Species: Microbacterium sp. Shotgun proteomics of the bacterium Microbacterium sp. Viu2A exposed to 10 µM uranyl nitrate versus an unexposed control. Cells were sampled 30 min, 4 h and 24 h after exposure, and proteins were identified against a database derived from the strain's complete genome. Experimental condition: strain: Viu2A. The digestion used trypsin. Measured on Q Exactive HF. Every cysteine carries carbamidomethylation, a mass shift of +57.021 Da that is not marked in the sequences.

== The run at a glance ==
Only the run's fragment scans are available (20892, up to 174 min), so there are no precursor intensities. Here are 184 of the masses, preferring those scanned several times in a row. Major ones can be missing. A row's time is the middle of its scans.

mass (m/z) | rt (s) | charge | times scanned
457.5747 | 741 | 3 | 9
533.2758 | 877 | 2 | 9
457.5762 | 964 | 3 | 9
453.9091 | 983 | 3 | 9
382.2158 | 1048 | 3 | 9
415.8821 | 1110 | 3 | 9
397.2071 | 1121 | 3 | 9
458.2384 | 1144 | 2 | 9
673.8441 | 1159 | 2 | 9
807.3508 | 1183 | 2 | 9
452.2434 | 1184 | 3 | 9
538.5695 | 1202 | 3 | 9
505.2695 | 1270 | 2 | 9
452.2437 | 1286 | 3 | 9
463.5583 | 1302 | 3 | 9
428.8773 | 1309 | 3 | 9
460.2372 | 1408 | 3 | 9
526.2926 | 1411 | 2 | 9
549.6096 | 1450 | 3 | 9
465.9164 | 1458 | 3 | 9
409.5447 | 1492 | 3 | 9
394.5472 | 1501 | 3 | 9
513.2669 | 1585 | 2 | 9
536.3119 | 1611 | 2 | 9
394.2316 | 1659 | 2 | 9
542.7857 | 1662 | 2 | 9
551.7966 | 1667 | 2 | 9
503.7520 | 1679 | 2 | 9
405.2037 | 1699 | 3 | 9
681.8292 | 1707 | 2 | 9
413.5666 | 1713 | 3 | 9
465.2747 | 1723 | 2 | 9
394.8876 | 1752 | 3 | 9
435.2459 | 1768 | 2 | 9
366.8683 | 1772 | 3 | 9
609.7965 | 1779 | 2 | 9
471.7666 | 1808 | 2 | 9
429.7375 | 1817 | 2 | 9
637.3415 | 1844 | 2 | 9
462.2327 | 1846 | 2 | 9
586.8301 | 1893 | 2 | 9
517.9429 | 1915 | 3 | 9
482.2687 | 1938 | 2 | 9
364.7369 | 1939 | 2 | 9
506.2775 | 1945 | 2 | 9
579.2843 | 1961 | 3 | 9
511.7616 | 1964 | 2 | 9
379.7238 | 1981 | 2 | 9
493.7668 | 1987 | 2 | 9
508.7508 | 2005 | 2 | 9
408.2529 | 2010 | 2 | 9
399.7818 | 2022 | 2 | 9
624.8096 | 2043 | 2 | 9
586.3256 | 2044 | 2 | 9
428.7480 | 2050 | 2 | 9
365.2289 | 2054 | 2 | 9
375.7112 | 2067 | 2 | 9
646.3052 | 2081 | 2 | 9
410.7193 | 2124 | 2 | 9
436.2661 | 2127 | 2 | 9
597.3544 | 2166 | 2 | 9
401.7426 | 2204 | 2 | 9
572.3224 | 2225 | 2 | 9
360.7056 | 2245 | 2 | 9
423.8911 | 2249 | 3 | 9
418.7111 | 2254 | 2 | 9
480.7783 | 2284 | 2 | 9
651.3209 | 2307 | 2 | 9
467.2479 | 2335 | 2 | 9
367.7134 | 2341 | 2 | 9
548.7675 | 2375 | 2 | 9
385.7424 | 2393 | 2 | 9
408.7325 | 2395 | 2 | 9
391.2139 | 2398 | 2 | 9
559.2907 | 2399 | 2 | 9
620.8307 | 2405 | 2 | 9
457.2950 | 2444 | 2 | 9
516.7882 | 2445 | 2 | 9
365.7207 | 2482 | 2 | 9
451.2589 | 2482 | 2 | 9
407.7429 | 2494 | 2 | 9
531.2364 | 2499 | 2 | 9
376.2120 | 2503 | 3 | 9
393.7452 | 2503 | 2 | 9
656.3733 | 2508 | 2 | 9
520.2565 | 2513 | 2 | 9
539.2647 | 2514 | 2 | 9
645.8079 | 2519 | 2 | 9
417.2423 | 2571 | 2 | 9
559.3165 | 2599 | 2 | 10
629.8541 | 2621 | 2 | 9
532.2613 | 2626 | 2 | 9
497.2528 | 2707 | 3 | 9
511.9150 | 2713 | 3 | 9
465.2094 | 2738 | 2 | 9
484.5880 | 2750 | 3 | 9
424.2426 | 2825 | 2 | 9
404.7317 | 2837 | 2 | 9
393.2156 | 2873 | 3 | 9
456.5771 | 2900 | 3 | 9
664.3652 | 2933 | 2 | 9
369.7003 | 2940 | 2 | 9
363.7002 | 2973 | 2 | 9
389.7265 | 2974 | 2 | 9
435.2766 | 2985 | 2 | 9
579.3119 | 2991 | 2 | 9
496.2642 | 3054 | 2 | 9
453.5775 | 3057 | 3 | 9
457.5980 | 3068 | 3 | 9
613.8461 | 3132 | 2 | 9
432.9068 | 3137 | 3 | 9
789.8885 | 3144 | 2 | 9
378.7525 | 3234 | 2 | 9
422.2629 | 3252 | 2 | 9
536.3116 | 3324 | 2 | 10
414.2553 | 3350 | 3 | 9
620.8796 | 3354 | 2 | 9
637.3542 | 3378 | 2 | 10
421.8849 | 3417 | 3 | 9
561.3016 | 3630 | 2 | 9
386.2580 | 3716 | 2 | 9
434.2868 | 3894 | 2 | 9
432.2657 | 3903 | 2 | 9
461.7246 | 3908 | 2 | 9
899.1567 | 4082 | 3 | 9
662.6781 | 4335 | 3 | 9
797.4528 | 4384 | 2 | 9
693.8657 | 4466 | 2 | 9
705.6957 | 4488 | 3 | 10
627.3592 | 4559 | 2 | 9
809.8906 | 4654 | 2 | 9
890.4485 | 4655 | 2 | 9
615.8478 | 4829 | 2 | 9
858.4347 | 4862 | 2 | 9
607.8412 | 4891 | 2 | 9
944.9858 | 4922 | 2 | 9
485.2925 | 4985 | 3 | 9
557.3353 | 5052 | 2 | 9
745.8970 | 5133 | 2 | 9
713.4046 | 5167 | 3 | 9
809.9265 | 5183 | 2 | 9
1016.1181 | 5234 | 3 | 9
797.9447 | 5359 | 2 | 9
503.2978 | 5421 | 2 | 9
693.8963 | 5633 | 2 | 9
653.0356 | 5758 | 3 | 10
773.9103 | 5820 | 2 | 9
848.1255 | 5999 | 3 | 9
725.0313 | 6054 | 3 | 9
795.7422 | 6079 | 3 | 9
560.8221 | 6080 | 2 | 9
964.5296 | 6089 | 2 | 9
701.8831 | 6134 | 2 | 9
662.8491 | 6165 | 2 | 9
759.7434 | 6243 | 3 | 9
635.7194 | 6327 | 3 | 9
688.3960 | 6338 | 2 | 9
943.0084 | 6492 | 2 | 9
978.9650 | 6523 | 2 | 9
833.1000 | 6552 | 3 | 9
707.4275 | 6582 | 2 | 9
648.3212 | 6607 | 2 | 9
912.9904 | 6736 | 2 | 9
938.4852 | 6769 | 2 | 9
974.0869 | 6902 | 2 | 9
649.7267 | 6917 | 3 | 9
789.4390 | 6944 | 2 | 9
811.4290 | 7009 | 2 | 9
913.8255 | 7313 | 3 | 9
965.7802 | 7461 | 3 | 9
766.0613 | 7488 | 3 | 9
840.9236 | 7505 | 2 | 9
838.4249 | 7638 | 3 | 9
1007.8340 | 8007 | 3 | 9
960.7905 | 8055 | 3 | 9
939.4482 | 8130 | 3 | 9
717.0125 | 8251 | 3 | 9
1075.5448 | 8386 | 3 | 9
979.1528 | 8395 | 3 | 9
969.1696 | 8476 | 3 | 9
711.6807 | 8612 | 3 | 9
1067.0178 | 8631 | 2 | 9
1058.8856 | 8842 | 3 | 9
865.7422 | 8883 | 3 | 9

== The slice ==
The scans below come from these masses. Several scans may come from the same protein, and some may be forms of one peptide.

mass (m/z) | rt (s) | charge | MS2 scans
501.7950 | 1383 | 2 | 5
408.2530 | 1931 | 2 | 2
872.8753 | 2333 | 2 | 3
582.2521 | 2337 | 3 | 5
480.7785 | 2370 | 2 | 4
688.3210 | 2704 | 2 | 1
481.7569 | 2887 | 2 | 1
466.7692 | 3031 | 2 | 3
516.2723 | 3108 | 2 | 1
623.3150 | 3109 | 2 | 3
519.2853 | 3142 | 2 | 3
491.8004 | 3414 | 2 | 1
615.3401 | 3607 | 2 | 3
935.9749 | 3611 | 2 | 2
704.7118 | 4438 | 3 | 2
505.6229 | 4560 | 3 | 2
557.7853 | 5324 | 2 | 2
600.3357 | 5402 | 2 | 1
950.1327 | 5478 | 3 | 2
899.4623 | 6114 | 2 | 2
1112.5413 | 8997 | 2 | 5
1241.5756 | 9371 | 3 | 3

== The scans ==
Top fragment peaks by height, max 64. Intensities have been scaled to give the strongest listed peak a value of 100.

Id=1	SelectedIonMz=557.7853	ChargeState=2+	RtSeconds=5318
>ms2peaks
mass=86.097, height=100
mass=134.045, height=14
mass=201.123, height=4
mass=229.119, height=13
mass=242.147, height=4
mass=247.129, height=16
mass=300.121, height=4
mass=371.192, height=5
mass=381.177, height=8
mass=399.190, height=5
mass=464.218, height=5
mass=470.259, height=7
Interpreted peaks: 134.045 (y1), 247.129 (y2), 229.119 (b2), 470.259 (b4), 201.123 (a2), 300.121 (int PDS), 399.190 (int PDSV), 86.097 (imm(L/I))
Top candidate: IDIQPDSVLD
Confidence: 90%
Source protein: Transcription termination/antitermination protein NusA (nusA, A0A4Y4B6R1, Microbacterium maritypicum)

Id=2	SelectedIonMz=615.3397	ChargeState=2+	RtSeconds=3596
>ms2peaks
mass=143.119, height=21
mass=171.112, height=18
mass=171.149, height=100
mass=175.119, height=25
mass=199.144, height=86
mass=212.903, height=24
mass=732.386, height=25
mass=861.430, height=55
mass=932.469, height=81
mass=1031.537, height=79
Interpreted peaks: 175.119 (y1), 732.386 (y6), 861.430 (y7), 932.469 (y8), 1031.537 (y9), 199.144 (b2), 171.149 (a2), 143.119 (int VA-28), 171.112 (int VA)
Top candidate: VVVAEDESLIR
Confidence: 99%
Source protein: Response regulator (NMQ05_09030, A0ACD4BCA7, Microbacterium maritypicum)

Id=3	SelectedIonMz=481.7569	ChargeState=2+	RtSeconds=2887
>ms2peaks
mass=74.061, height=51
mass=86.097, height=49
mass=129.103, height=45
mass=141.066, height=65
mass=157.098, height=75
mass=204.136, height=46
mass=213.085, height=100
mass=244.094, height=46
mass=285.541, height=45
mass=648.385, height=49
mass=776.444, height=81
Interpreted peaks: 648.385 (y5), 776.444 (y7), 244.094 (b3), 86.097 (imm(L/I))
Top candidate: GEGANFVIR
Confidence: 90%
Source protein: anthranilate synthase (PWF71_09905, A0AAJ5SHN7, Microbacterium maritypicum)

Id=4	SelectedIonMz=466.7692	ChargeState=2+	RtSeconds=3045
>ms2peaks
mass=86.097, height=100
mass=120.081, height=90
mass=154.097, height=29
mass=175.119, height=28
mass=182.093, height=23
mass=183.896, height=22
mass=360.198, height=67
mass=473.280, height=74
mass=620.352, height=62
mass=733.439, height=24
Interpreted peaks: 175.119 (y1), 360.198 (y3), 473.280 (y4), 620.352 (y5), 733.439 (y6), 182.093 (b2-18), 86.097 (imm(L/I)), 120.081 (imm(F))
Top candidate: QALFIANR
Confidence: 99%
Source protein: Zinc-dependent metalloprotease (PWF71_10885, A0AAJ5SHG7, Microbacterium maritypicum)

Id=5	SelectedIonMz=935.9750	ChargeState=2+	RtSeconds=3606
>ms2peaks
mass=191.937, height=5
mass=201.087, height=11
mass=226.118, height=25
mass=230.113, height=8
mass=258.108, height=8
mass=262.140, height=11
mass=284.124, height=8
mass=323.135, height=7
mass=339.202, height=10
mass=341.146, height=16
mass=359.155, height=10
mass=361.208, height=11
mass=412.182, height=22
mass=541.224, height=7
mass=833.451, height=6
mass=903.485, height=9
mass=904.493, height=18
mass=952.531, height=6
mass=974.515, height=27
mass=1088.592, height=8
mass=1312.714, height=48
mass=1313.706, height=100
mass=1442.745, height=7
Interpreted peaks: 262.140 (y2), 361.208 (y3), 903.485 (y8), 974.515 (y9), 1312.714 (y12), 201.087 (b2), 359.155 (b4), 284.124 (b3-18), 341.146 (b4-18), 412.182 (b5-18), 541.224 (b6-18), 226.118 (int PQ), 230.113 (int QT), 258.108 (int GAE), 339.202 (int PQI)
Top candidate: EATGAEPQIAAQTEIVDK
Confidence: 90%
Source protein: PspA/IM30 family protein (F6W70_06225, A0AAD3X4A0, Microbacterium maritypicum)

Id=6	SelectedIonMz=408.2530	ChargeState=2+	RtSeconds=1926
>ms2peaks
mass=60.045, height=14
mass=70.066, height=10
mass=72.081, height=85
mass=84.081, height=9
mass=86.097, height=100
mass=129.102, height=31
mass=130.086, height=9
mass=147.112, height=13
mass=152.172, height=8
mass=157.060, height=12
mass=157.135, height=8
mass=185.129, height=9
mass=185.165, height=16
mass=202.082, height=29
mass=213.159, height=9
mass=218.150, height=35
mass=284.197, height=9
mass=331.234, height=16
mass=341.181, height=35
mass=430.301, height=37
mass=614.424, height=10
Interpreted peaks: 147.112 (y1), 218.150 (y2), 331.234 (y3), 430.301 (y4), 614.424 (y6), 202.082 (b2), 129.102 (y1-18), 130.086 (y1-17), 60.045 (a1), 157.135 (int AI-28), 185.129 (int AI), 185.165 (int IV-28), 213.159 (int IV), 284.197 (int AIV), 72.081 (imm(V)), 84.081 (imm(K-17)), 86.097 (imm(L/I))
Top candidate: SNAIVLAK
Confidence: 99%
Source protein: Bifunctional phosphoribosylaminoimidazolecarboxamide formyltransferase/IMP cyclohydrolase (purH, A0ACD4B8Z2, Microbacterium maritypicum)

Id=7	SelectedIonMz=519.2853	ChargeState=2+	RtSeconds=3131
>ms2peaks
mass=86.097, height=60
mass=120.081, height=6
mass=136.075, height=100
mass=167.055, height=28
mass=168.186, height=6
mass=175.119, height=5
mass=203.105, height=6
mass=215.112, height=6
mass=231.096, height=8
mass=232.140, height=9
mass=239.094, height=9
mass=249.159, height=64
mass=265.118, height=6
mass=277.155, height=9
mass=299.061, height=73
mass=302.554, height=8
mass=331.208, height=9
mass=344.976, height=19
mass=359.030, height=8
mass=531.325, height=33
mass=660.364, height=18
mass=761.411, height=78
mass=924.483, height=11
Interpreted peaks: 175.119 (y1), 232.140 (y2), 331.208 (y3), 531.325 (y5), 660.364 (y6), 761.411 (y7), 924.483 (y8), 277.155 (b2), 215.112 (y2-17), 249.159 (a2), 231.096 (int TE), 265.118 (int YT), 86.097 (imm(L/I)), 136.075 (imm(Y))
Top candidate: LYTESLVGR
Confidence: 99%
Source protein: Multifunctional oxoglutarate decarboxylase/oxoglutarate dehydrogenase thiamine pyrophosphate-binding subunit/dihydrolipoyllysine-residue succinyltransferase subunit (F6W70_06085, A0AAD3ZZE2, Microbacterium maritypicum)

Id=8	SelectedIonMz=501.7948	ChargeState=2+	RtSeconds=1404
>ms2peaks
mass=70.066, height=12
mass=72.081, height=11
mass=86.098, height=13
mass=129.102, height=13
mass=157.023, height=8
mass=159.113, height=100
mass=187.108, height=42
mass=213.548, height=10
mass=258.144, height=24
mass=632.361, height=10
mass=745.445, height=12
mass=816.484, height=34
Interpreted peaks: 632.361 (y5), 745.445 (y6), 816.484 (y7), 187.108 (b2), 258.144 (b3), 129.102 (y1-18), 159.113 (a2), 72.081 (imm(V)), 86.098 (imm(L/I))
Top candidate: SVALIEKDK
Confidence: 90%
Source protein: Dihydrolipoyl dehydrogenase (pdhD, A0A4Y4B627, Microbacterium maritypicum)

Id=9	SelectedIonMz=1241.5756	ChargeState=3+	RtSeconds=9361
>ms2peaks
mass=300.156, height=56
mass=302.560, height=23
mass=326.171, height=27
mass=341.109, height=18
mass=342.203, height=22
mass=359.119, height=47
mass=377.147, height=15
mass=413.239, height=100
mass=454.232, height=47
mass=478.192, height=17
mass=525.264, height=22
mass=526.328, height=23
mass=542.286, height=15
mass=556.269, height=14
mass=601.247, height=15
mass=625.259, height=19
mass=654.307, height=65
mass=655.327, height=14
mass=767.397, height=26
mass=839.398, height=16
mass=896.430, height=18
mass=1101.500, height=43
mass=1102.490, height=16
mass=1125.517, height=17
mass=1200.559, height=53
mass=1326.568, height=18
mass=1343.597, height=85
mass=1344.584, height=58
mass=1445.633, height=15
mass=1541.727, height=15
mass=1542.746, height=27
Interpreted peaks: 1343.597 (y12), 342.203 (b3), 413.239 (b4), 526.328 (b5), 1101.500 (b10), 1200.559 (b11), 1541.727 (b14), 1326.568 (y12-17), 839.398 (b8-18), 300.156 (int IDA), 326.171 (int PEV), 341.109 (int END-18), 359.119 (int END), 377.147 (int NFD), 454.232 (int PEVQ), 478.192 (int TNFD), 525.264 (int PEVQA), 654.307 (int PEVQAE)
Top candidate: LIDALEDSEDVQNVFTNFDLTPEVQAELENDEA
Confidence: 60%
Alternative assignments: none of these (prob. 40%)
Source protein: Probable transcriptional regulatory protein F6W70_08635 (F6W70_08635, A0A4Y4BB00, Microbacterium maritypicum), if the peptide is right

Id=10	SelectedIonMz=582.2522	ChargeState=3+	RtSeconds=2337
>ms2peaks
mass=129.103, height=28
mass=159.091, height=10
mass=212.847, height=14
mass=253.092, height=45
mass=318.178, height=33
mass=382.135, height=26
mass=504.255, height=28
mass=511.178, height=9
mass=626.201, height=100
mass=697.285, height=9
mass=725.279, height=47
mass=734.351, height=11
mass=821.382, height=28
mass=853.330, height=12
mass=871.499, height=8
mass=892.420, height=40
Interpreted peaks: 318.178 (y3), 504.255 (y4), 734.351 (y6), 821.382 (y7), 892.420 (y8), 253.092 (b2), 382.135 (b3), 511.178 (b4), 626.201 (b5), 725.279 (b6), 853.330 (b7), 129.103 (y1-18), 159.091 (imm(W))
Top candidate: DHEEDVQASTEWGNK
Confidence: 99%
Source protein: PspA/IM30 family protein (F6W70_06225, A0AAD3X4A0, Microbacterium maritypicum)

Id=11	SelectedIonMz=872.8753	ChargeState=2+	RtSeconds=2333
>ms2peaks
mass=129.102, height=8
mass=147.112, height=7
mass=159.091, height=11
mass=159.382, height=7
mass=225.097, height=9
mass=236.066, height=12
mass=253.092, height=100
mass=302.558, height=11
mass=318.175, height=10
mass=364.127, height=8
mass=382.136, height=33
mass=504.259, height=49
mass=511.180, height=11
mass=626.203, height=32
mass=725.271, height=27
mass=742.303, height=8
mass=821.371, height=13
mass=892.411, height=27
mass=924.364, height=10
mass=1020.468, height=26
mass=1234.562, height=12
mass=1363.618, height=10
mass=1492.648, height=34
Same neutral mass as scan 10, in a different charge state and at about the same time. Shared peaks include that scan's b3, b4, b5, b6, y3, y4, y7 and y8.
Interpreted peaks: 147.112 (y1), 318.175 (y3), 504.259 (y4), 821.371 (y7), 892.411 (y8), 1020.468 (y9), 1234.562 (y11), 1363.618 (y12), 1492.648 (y13), 253.092 (b2), 382.136 (b3), 511.180 (b4), 626.203 (b5), 725.271 (b6), 924.364 (b8), 129.102 (y1-18), 364.127 (b3-18), 225.097 (a2), 159.091 (imm(W))
Top candidate: DHEEDVQASTEWGNK
Confidence: 99%
Source protein: PspA/IM30 family protein (F6W70_06225, A0AAD3X4A0, Microbacterium maritypicum)

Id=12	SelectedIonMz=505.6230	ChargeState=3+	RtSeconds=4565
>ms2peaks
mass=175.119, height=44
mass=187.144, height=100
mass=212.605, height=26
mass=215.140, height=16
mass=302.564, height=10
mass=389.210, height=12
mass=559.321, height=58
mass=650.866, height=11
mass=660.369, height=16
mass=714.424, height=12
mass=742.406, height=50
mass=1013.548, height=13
Interpreted peaks: 175.119 (y1), 389.210 (y3), 559.321 (y5), 660.369 (y6), 650.866 (y11(2+)), 215.140 (b2), 742.406 (b6), 1013.548 (b9), 187.144 (a2)
Top candidate: TIIREELTGIVDR
Confidence: 99%
Source protein: DNA gyrase subunit A (gyrA, A0ACD4B600, Microbacterium maritypicum)

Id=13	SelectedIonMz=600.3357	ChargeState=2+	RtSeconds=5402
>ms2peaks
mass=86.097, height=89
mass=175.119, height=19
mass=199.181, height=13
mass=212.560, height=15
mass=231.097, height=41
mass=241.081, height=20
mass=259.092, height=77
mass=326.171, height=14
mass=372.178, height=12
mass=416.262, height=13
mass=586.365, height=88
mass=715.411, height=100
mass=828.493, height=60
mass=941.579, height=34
Interpreted peaks: 175.119 (y1), 416.262 (y3), 586.365 (y5), 715.411 (y6), 828.493 (y7), 941.579 (y8), 259.092 (b2), 372.178 (b3), 241.081 (b2-18), 231.097 (a2), 86.097 (imm(L/I))
Top candidate: EELLEGLIQR
Confidence: 99%
Source protein: DNA gyrase subunit A (gyrA, A0ACD4B600, Microbacterium maritypicum)

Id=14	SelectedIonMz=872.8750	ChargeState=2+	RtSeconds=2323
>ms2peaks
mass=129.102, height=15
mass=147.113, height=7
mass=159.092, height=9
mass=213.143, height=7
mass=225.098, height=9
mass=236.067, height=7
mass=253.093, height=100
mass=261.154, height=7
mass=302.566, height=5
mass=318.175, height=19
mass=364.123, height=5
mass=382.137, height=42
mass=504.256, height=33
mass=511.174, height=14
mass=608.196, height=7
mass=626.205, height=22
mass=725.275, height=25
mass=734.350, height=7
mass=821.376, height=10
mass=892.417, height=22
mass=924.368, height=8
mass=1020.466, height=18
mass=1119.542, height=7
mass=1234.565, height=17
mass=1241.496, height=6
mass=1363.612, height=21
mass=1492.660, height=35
The same precursor as scan 11 and at about the same time. Recurring here: that scan's y3, y4, y7, y8, y9, y11, y12 and y13.
Interpreted peaks: 147.113 (y1), 261.154 (y2), 318.175 (y3), 504.256 (y4), 734.350 (y6), 821.376 (y7), 892.417 (y8), 1020.466 (y9), 1119.542 (y10), 1234.565 (y11), 1363.612 (y12), 1492.660 (y13), 253.093 (b2), 382.137 (b3), 511.174 (b4), 626.205 (b5), 725.275 (b6), 924.368 (b8), 1241.496 (b11), 129.102 (y1-18), 364.123 (b3-18), 608.196 (b5-18), 225.098 (a2), 159.092 (imm(W))
Top candidate: DHEEDVQASTEWGNK
Confidence: 99%
Source protein: PspA/IM30 family protein (F6W70_06225, A0AAD3X4A0, Microbacterium maritypicum)

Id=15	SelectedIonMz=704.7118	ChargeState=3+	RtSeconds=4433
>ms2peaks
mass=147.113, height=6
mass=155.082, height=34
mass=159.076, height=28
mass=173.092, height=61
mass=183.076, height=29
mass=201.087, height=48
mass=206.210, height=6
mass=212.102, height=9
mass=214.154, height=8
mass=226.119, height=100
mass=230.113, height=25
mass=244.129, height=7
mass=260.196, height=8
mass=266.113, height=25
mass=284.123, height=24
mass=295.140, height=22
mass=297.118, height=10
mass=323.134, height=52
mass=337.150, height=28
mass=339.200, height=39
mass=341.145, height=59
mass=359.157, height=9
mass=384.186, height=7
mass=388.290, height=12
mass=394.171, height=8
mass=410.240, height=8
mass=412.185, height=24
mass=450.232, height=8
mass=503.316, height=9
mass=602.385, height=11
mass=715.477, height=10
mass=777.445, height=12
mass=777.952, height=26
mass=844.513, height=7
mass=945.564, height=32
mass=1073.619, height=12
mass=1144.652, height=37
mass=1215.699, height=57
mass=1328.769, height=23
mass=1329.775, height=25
Relative to scan 5, this peptide measures about 241.18 Da heavier. Shared peaks include scan 5's b2 and b4. Shifted by that mass: that scan's y2 to 503.316 (y4 here), y3 to 602.385 (y5 here), y8 to 1144.652 (y10 here), y9 to 1215.699 (y11 here).
Interpreted peaks: 147.113 (y1), 260.196 (y2), 388.290 (y3), 503.316 (y4), 602.385 (y5), 715.477 (y6), 844.513 (y7), 945.564 (y8), 1073.619 (y9), 1144.652 (y10), 1215.699 (y11), 1328.769 (y12), 777.445 (y14(2+)), 201.087 (b2), 359.157 (b4), 183.076 (b2-18), 284.123 (b3-18), 341.145 (b4-18), 412.185 (b5-18), 173.092 (a2), 159.076 (int TG), 212.102 (int QT-18), 226.119 (int PQ), 230.113 (int QT), 244.129 (int DK), 339.200 (int PQI), 410.240 (int PQIA), 1329.775 (y12 13C)
Top candidate: EATGAEPQIAAQTEIVDKLK
Confidence: 99%
Source protein: PspA/IM30 family protein (F6W70_06225, A0AAD3X4A0, Microbacterium maritypicum)

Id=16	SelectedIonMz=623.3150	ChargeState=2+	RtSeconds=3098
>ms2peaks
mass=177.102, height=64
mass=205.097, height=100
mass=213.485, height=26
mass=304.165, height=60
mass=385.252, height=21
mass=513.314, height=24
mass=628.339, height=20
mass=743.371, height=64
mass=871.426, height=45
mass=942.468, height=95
Interpreted peaks: 385.252 (y3), 513.314 (y5), 628.339 (y6), 743.371 (y7), 871.426 (y8), 942.468 (y9), 205.097 (b2), 304.165 (b3), 177.102 (a2)
Top candidate: GFVAQDDGAPLR
Confidence: 99%
Source protein: anthranilate synthase (PWF71_09905, A0AAJ5SHN7, Microbacterium maritypicum)

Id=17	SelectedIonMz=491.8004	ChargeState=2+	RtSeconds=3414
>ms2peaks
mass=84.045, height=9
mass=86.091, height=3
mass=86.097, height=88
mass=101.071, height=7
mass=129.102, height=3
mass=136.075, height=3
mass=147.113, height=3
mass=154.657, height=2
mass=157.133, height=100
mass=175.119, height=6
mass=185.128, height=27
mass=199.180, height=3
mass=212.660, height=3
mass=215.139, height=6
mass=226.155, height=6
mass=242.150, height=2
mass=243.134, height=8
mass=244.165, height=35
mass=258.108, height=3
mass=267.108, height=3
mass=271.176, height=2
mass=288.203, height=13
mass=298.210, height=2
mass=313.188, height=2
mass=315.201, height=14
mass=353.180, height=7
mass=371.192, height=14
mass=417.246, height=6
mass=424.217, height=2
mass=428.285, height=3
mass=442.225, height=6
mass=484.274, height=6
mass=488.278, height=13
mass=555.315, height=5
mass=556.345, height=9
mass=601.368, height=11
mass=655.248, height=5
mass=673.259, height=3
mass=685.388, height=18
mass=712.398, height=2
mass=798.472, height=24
Interpreted peaks: 147.113 (y1), 244.165 (y2), 315.201 (y3), 428.285 (y4), 556.345 (y5), 685.388 (y6), 798.472 (y7), 185.128 (b2), 298.210 (b3), 555.315 (b5), 129.102 (y1-18), 226.155 (y2-18), 157.133 (a2), 215.139 (int IE-28), 242.150 (int QL), 243.134 (int IE), 258.108 (int EQ), 313.188 (int QLA), 353.180 (int IEQ-18), 371.192 (int IEQ), 484.274 (int IIEQ), 84.045 (imm(E-18)), 86.097 (imm(L/I)), 101.071 (imm(Q))
Top candidate: AIIEQLAPK
Confidence: 99%
Source protein: Response regulator (NMQ05_09030, A0ACD4BCA7, Microbacterium maritypicum)

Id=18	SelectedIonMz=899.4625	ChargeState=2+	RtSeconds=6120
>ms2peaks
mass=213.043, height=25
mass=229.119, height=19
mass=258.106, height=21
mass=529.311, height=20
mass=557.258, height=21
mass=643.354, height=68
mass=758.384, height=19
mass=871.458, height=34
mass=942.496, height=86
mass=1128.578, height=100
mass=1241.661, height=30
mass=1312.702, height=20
Interpreted peaks: 529.311 (y5), 643.354 (y6), 758.384 (y7), 871.458 (y8), 942.496 (y9), 1128.578 (y10), 1241.661 (y11), 1312.702 (y12), 229.119 (b2), 557.258 (b6)
Top candidate: EVADAALWALDNPGISR
Confidence: 99%
Source protein: DNA gyrase subunit A (gyrA, A0ACD4B600, Microbacterium maritypicum)

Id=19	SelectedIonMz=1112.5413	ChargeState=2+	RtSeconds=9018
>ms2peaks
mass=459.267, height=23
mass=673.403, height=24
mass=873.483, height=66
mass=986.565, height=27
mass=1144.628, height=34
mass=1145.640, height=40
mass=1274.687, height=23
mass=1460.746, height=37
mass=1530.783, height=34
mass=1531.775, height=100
Interpreted peaks: 459.267 (y4), 673.403 (y6), 873.483 (y8), 986.565 (y9), 1144.628 (y11), 1530.783 (y15), 1145.640 (y11 13C)
Top candidate: DYTNSIADAESAIAETIGNLR
Confidence: 90%
Source protein: PspA/IM30 family protein (F6W70_06225, A0AAD3X4A0, Microbacterium maritypicum)

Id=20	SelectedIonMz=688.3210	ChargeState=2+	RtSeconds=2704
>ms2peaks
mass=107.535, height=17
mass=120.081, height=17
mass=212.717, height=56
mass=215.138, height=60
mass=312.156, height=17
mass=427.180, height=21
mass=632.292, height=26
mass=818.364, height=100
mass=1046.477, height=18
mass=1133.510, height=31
Interpreted peaks: 632.292 (y6), 818.364 (y8), 1046.477 (y10), 1133.510 (y11), 312.156 (b3-18), 427.180 (b4-18), 215.138 (a2)
Top candidate: ELSDIGEAEGAER
Confidence: 90%
Source protein: Aldehyde dehydrogenase family protein (NMQ05_07535, A0ACD4BA85, Microbacterium maritypicum)

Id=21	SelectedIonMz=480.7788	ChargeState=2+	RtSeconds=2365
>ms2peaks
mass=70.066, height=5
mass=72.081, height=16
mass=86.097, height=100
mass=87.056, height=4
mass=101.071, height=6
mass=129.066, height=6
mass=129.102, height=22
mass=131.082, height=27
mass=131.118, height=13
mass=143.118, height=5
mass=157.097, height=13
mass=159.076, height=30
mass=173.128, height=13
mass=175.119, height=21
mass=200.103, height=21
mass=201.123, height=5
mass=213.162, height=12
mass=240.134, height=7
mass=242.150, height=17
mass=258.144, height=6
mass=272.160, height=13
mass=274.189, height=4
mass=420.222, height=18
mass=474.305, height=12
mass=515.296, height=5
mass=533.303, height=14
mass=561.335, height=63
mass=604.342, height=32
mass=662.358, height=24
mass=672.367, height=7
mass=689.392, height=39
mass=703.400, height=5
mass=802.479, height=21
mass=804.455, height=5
Interpreted peaks: 175.119 (y1), 420.222 (y4), 533.303 (y5), 604.342 (y6), 703.400 (y7), 804.455 (y8), 157.097 (b2), 258.144 (b3), 515.296 (y5-18), 240.134 (b3-18), 129.102 (a2), 131.082 (int SA-28), 159.076 (int SA), 173.128 (int VT-28), 201.123 (int VT), 272.160 (int TVA), 72.081 (imm(V)), 86.097 (imm(L/I))
Top candidate: GVTVALSASR
Confidence: 99%
Source protein: PadR family transcriptional regulator (NMQ05_02115, A0ACD4B7I6, Microbacterium maritypicum)

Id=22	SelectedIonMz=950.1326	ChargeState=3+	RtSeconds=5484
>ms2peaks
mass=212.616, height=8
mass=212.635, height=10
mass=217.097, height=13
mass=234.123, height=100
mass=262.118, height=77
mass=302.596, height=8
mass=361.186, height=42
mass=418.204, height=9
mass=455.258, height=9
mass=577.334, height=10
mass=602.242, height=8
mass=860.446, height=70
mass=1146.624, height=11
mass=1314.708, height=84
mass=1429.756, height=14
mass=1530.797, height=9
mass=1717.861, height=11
Interpreted peaks: 577.334 (y5), 860.446 (y8), 1146.624 (y11), 1314.708 (y13), 1429.756 (y14), 1530.797 (y15), 262.118 (b2), 361.186 (b3), 418.204 (b4), 234.123 (a2), 455.258 (int PATGK)
Top candidate: NFVGLADGTQEWTDPATGKPGEGPLYK
Confidence: 90%
Source protein: Peptidyl-prolyl cis-trans isomerase (F6W70_16750, A0A4Y4B4N0, Microbacterium maritypicum)

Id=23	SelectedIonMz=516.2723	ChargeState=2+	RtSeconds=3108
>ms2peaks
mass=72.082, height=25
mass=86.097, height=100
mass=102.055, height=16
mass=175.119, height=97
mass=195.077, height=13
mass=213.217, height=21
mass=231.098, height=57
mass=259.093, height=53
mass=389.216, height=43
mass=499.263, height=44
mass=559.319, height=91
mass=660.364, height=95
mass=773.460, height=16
Relative to scan 12, the neutral mass is about 483.32 Da lighter. The peaks in common include scan 12's y1, y3, y5 and y6. Moved by the same mass: that scan's b6 to 259.093 (b2 here).
Interpreted peaks: 175.119 (y1), 389.216 (y3), 559.319 (y5), 660.364 (y6), 773.460 (y7), 259.093 (b2), 102.055 (a1), 231.098 (a2), 72.082 (imm(V)), 86.097 (imm(L/I))
Top candidate: EELTGIVDR
Confidence: 99%
Source protein: DNA gyrase subunit A (gyrA, A0ACD4B600, Microbacterium maritypicum)

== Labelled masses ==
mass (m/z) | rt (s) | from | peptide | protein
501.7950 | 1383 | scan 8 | SVALIEKDK | pdhD
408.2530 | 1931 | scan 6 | SNAIVLAK | purH
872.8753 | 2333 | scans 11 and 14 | DHEEDVQASTEWGNK | PspA/IM30 family protein (A0AAD3X4A0)
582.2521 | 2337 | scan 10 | DHEEDVQASTEWGNK | PspA/IM30 family protein (A0AAD3X4A0)
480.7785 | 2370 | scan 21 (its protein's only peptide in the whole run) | GVTVALSASR | PadR family transcriptional regulator (A0ACD4B7I6) (rests on one peptide)
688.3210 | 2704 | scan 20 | ELSDIGEAEGAER | Aldehyde dehydrogenase family protein (A0ACD4BA85)
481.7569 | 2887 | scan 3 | GEGANFVIR | anthranilate synthase (A0AAJ5SHN7)
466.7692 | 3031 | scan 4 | QALFIANR | Zinc-dependent metalloprotease (A0AAJ5SHG7)
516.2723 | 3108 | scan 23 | EELTGIVDR | gyrA
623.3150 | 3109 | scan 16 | GFVAQDDGAPLR | anthranilate synthase (A0AAJ5SHN7)
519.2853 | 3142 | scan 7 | LYTESLVGR | Multifunctional oxoglutarate decarboxylase/oxoglutarate dehydrogenase thiamine pyrophosphate-binding subunit/dihydrolipoyllysine-residue succinyltransferase subunit (A0AAD3ZZE2)
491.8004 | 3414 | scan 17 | AIIEQLAPK | Response regulator (A0ACD4BCA7)
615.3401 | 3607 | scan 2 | VVVAEDESLIR | Response regulator (A0ACD4BCA7)
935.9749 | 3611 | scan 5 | EATGAEPQIAAQTEIVDK | PspA/IM30 family protein (A0AAD3X4A0)
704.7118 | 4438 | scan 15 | EATGAEPQIAAQTEIVDKLK | PspA/IM30 family protein (A0AAD3X4A0)
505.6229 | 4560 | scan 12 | TIIREELTGIVDR | gyrA
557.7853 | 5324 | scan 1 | IDIQPDSVLD | nusA
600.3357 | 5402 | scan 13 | EELLEGLIQR | gyrA
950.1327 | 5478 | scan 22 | NFVGLADGTQEWTDPATGKPGEGPLYK | Peptidyl-prolyl cis-trans isomerase (A0A4Y4B4N0)
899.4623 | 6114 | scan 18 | EVADAALWALDNPGISR | gyrA
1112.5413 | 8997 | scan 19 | DYTNSIADAESAIAETIGNLR | PspA/IM30 family protein (A0AAD3X4A0)
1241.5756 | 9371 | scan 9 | LIDALEDSEDVQNVFTNFDLTPEVQAELENDEA (uncertain) | Probable transcriptional regulatory protein F6W70_08635 (A0A4Y4BB00), if the peptide is right

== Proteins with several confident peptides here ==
- Scans 2 and 17: 2 peptides of Response regulator (NMQ05_09030, A0ACD4BCA7, Microbacterium maritypicum). These scans cover residues 19-29 and 197-205 of its 206 residues.
- Scans 3 and 16: 2 peptides of anthranilate synthase (PWF71_09905, A0AAJ5SHN7, Microbacterium maritypicum). These scans cover residues 68-79 and 132-140 of its 627 residues.
- Scans 5, 10, 11, 14, 15 and 19: 4 peptides of PspA/IM30 family protein (F6W70_06225, A0AAD3X4A0, Microbacterium maritypicum). These scans cover residues 38-58, 63-77 and 117-136 of its 247 residues.
- Scans 12, 13, 18 and 23: 4 peptides of DNA gyrase subunit A (gyrA, A0ACD4B600, Microbacterium maritypicum). These scans cover residues 197-223 and 477-489 of its 851 residues.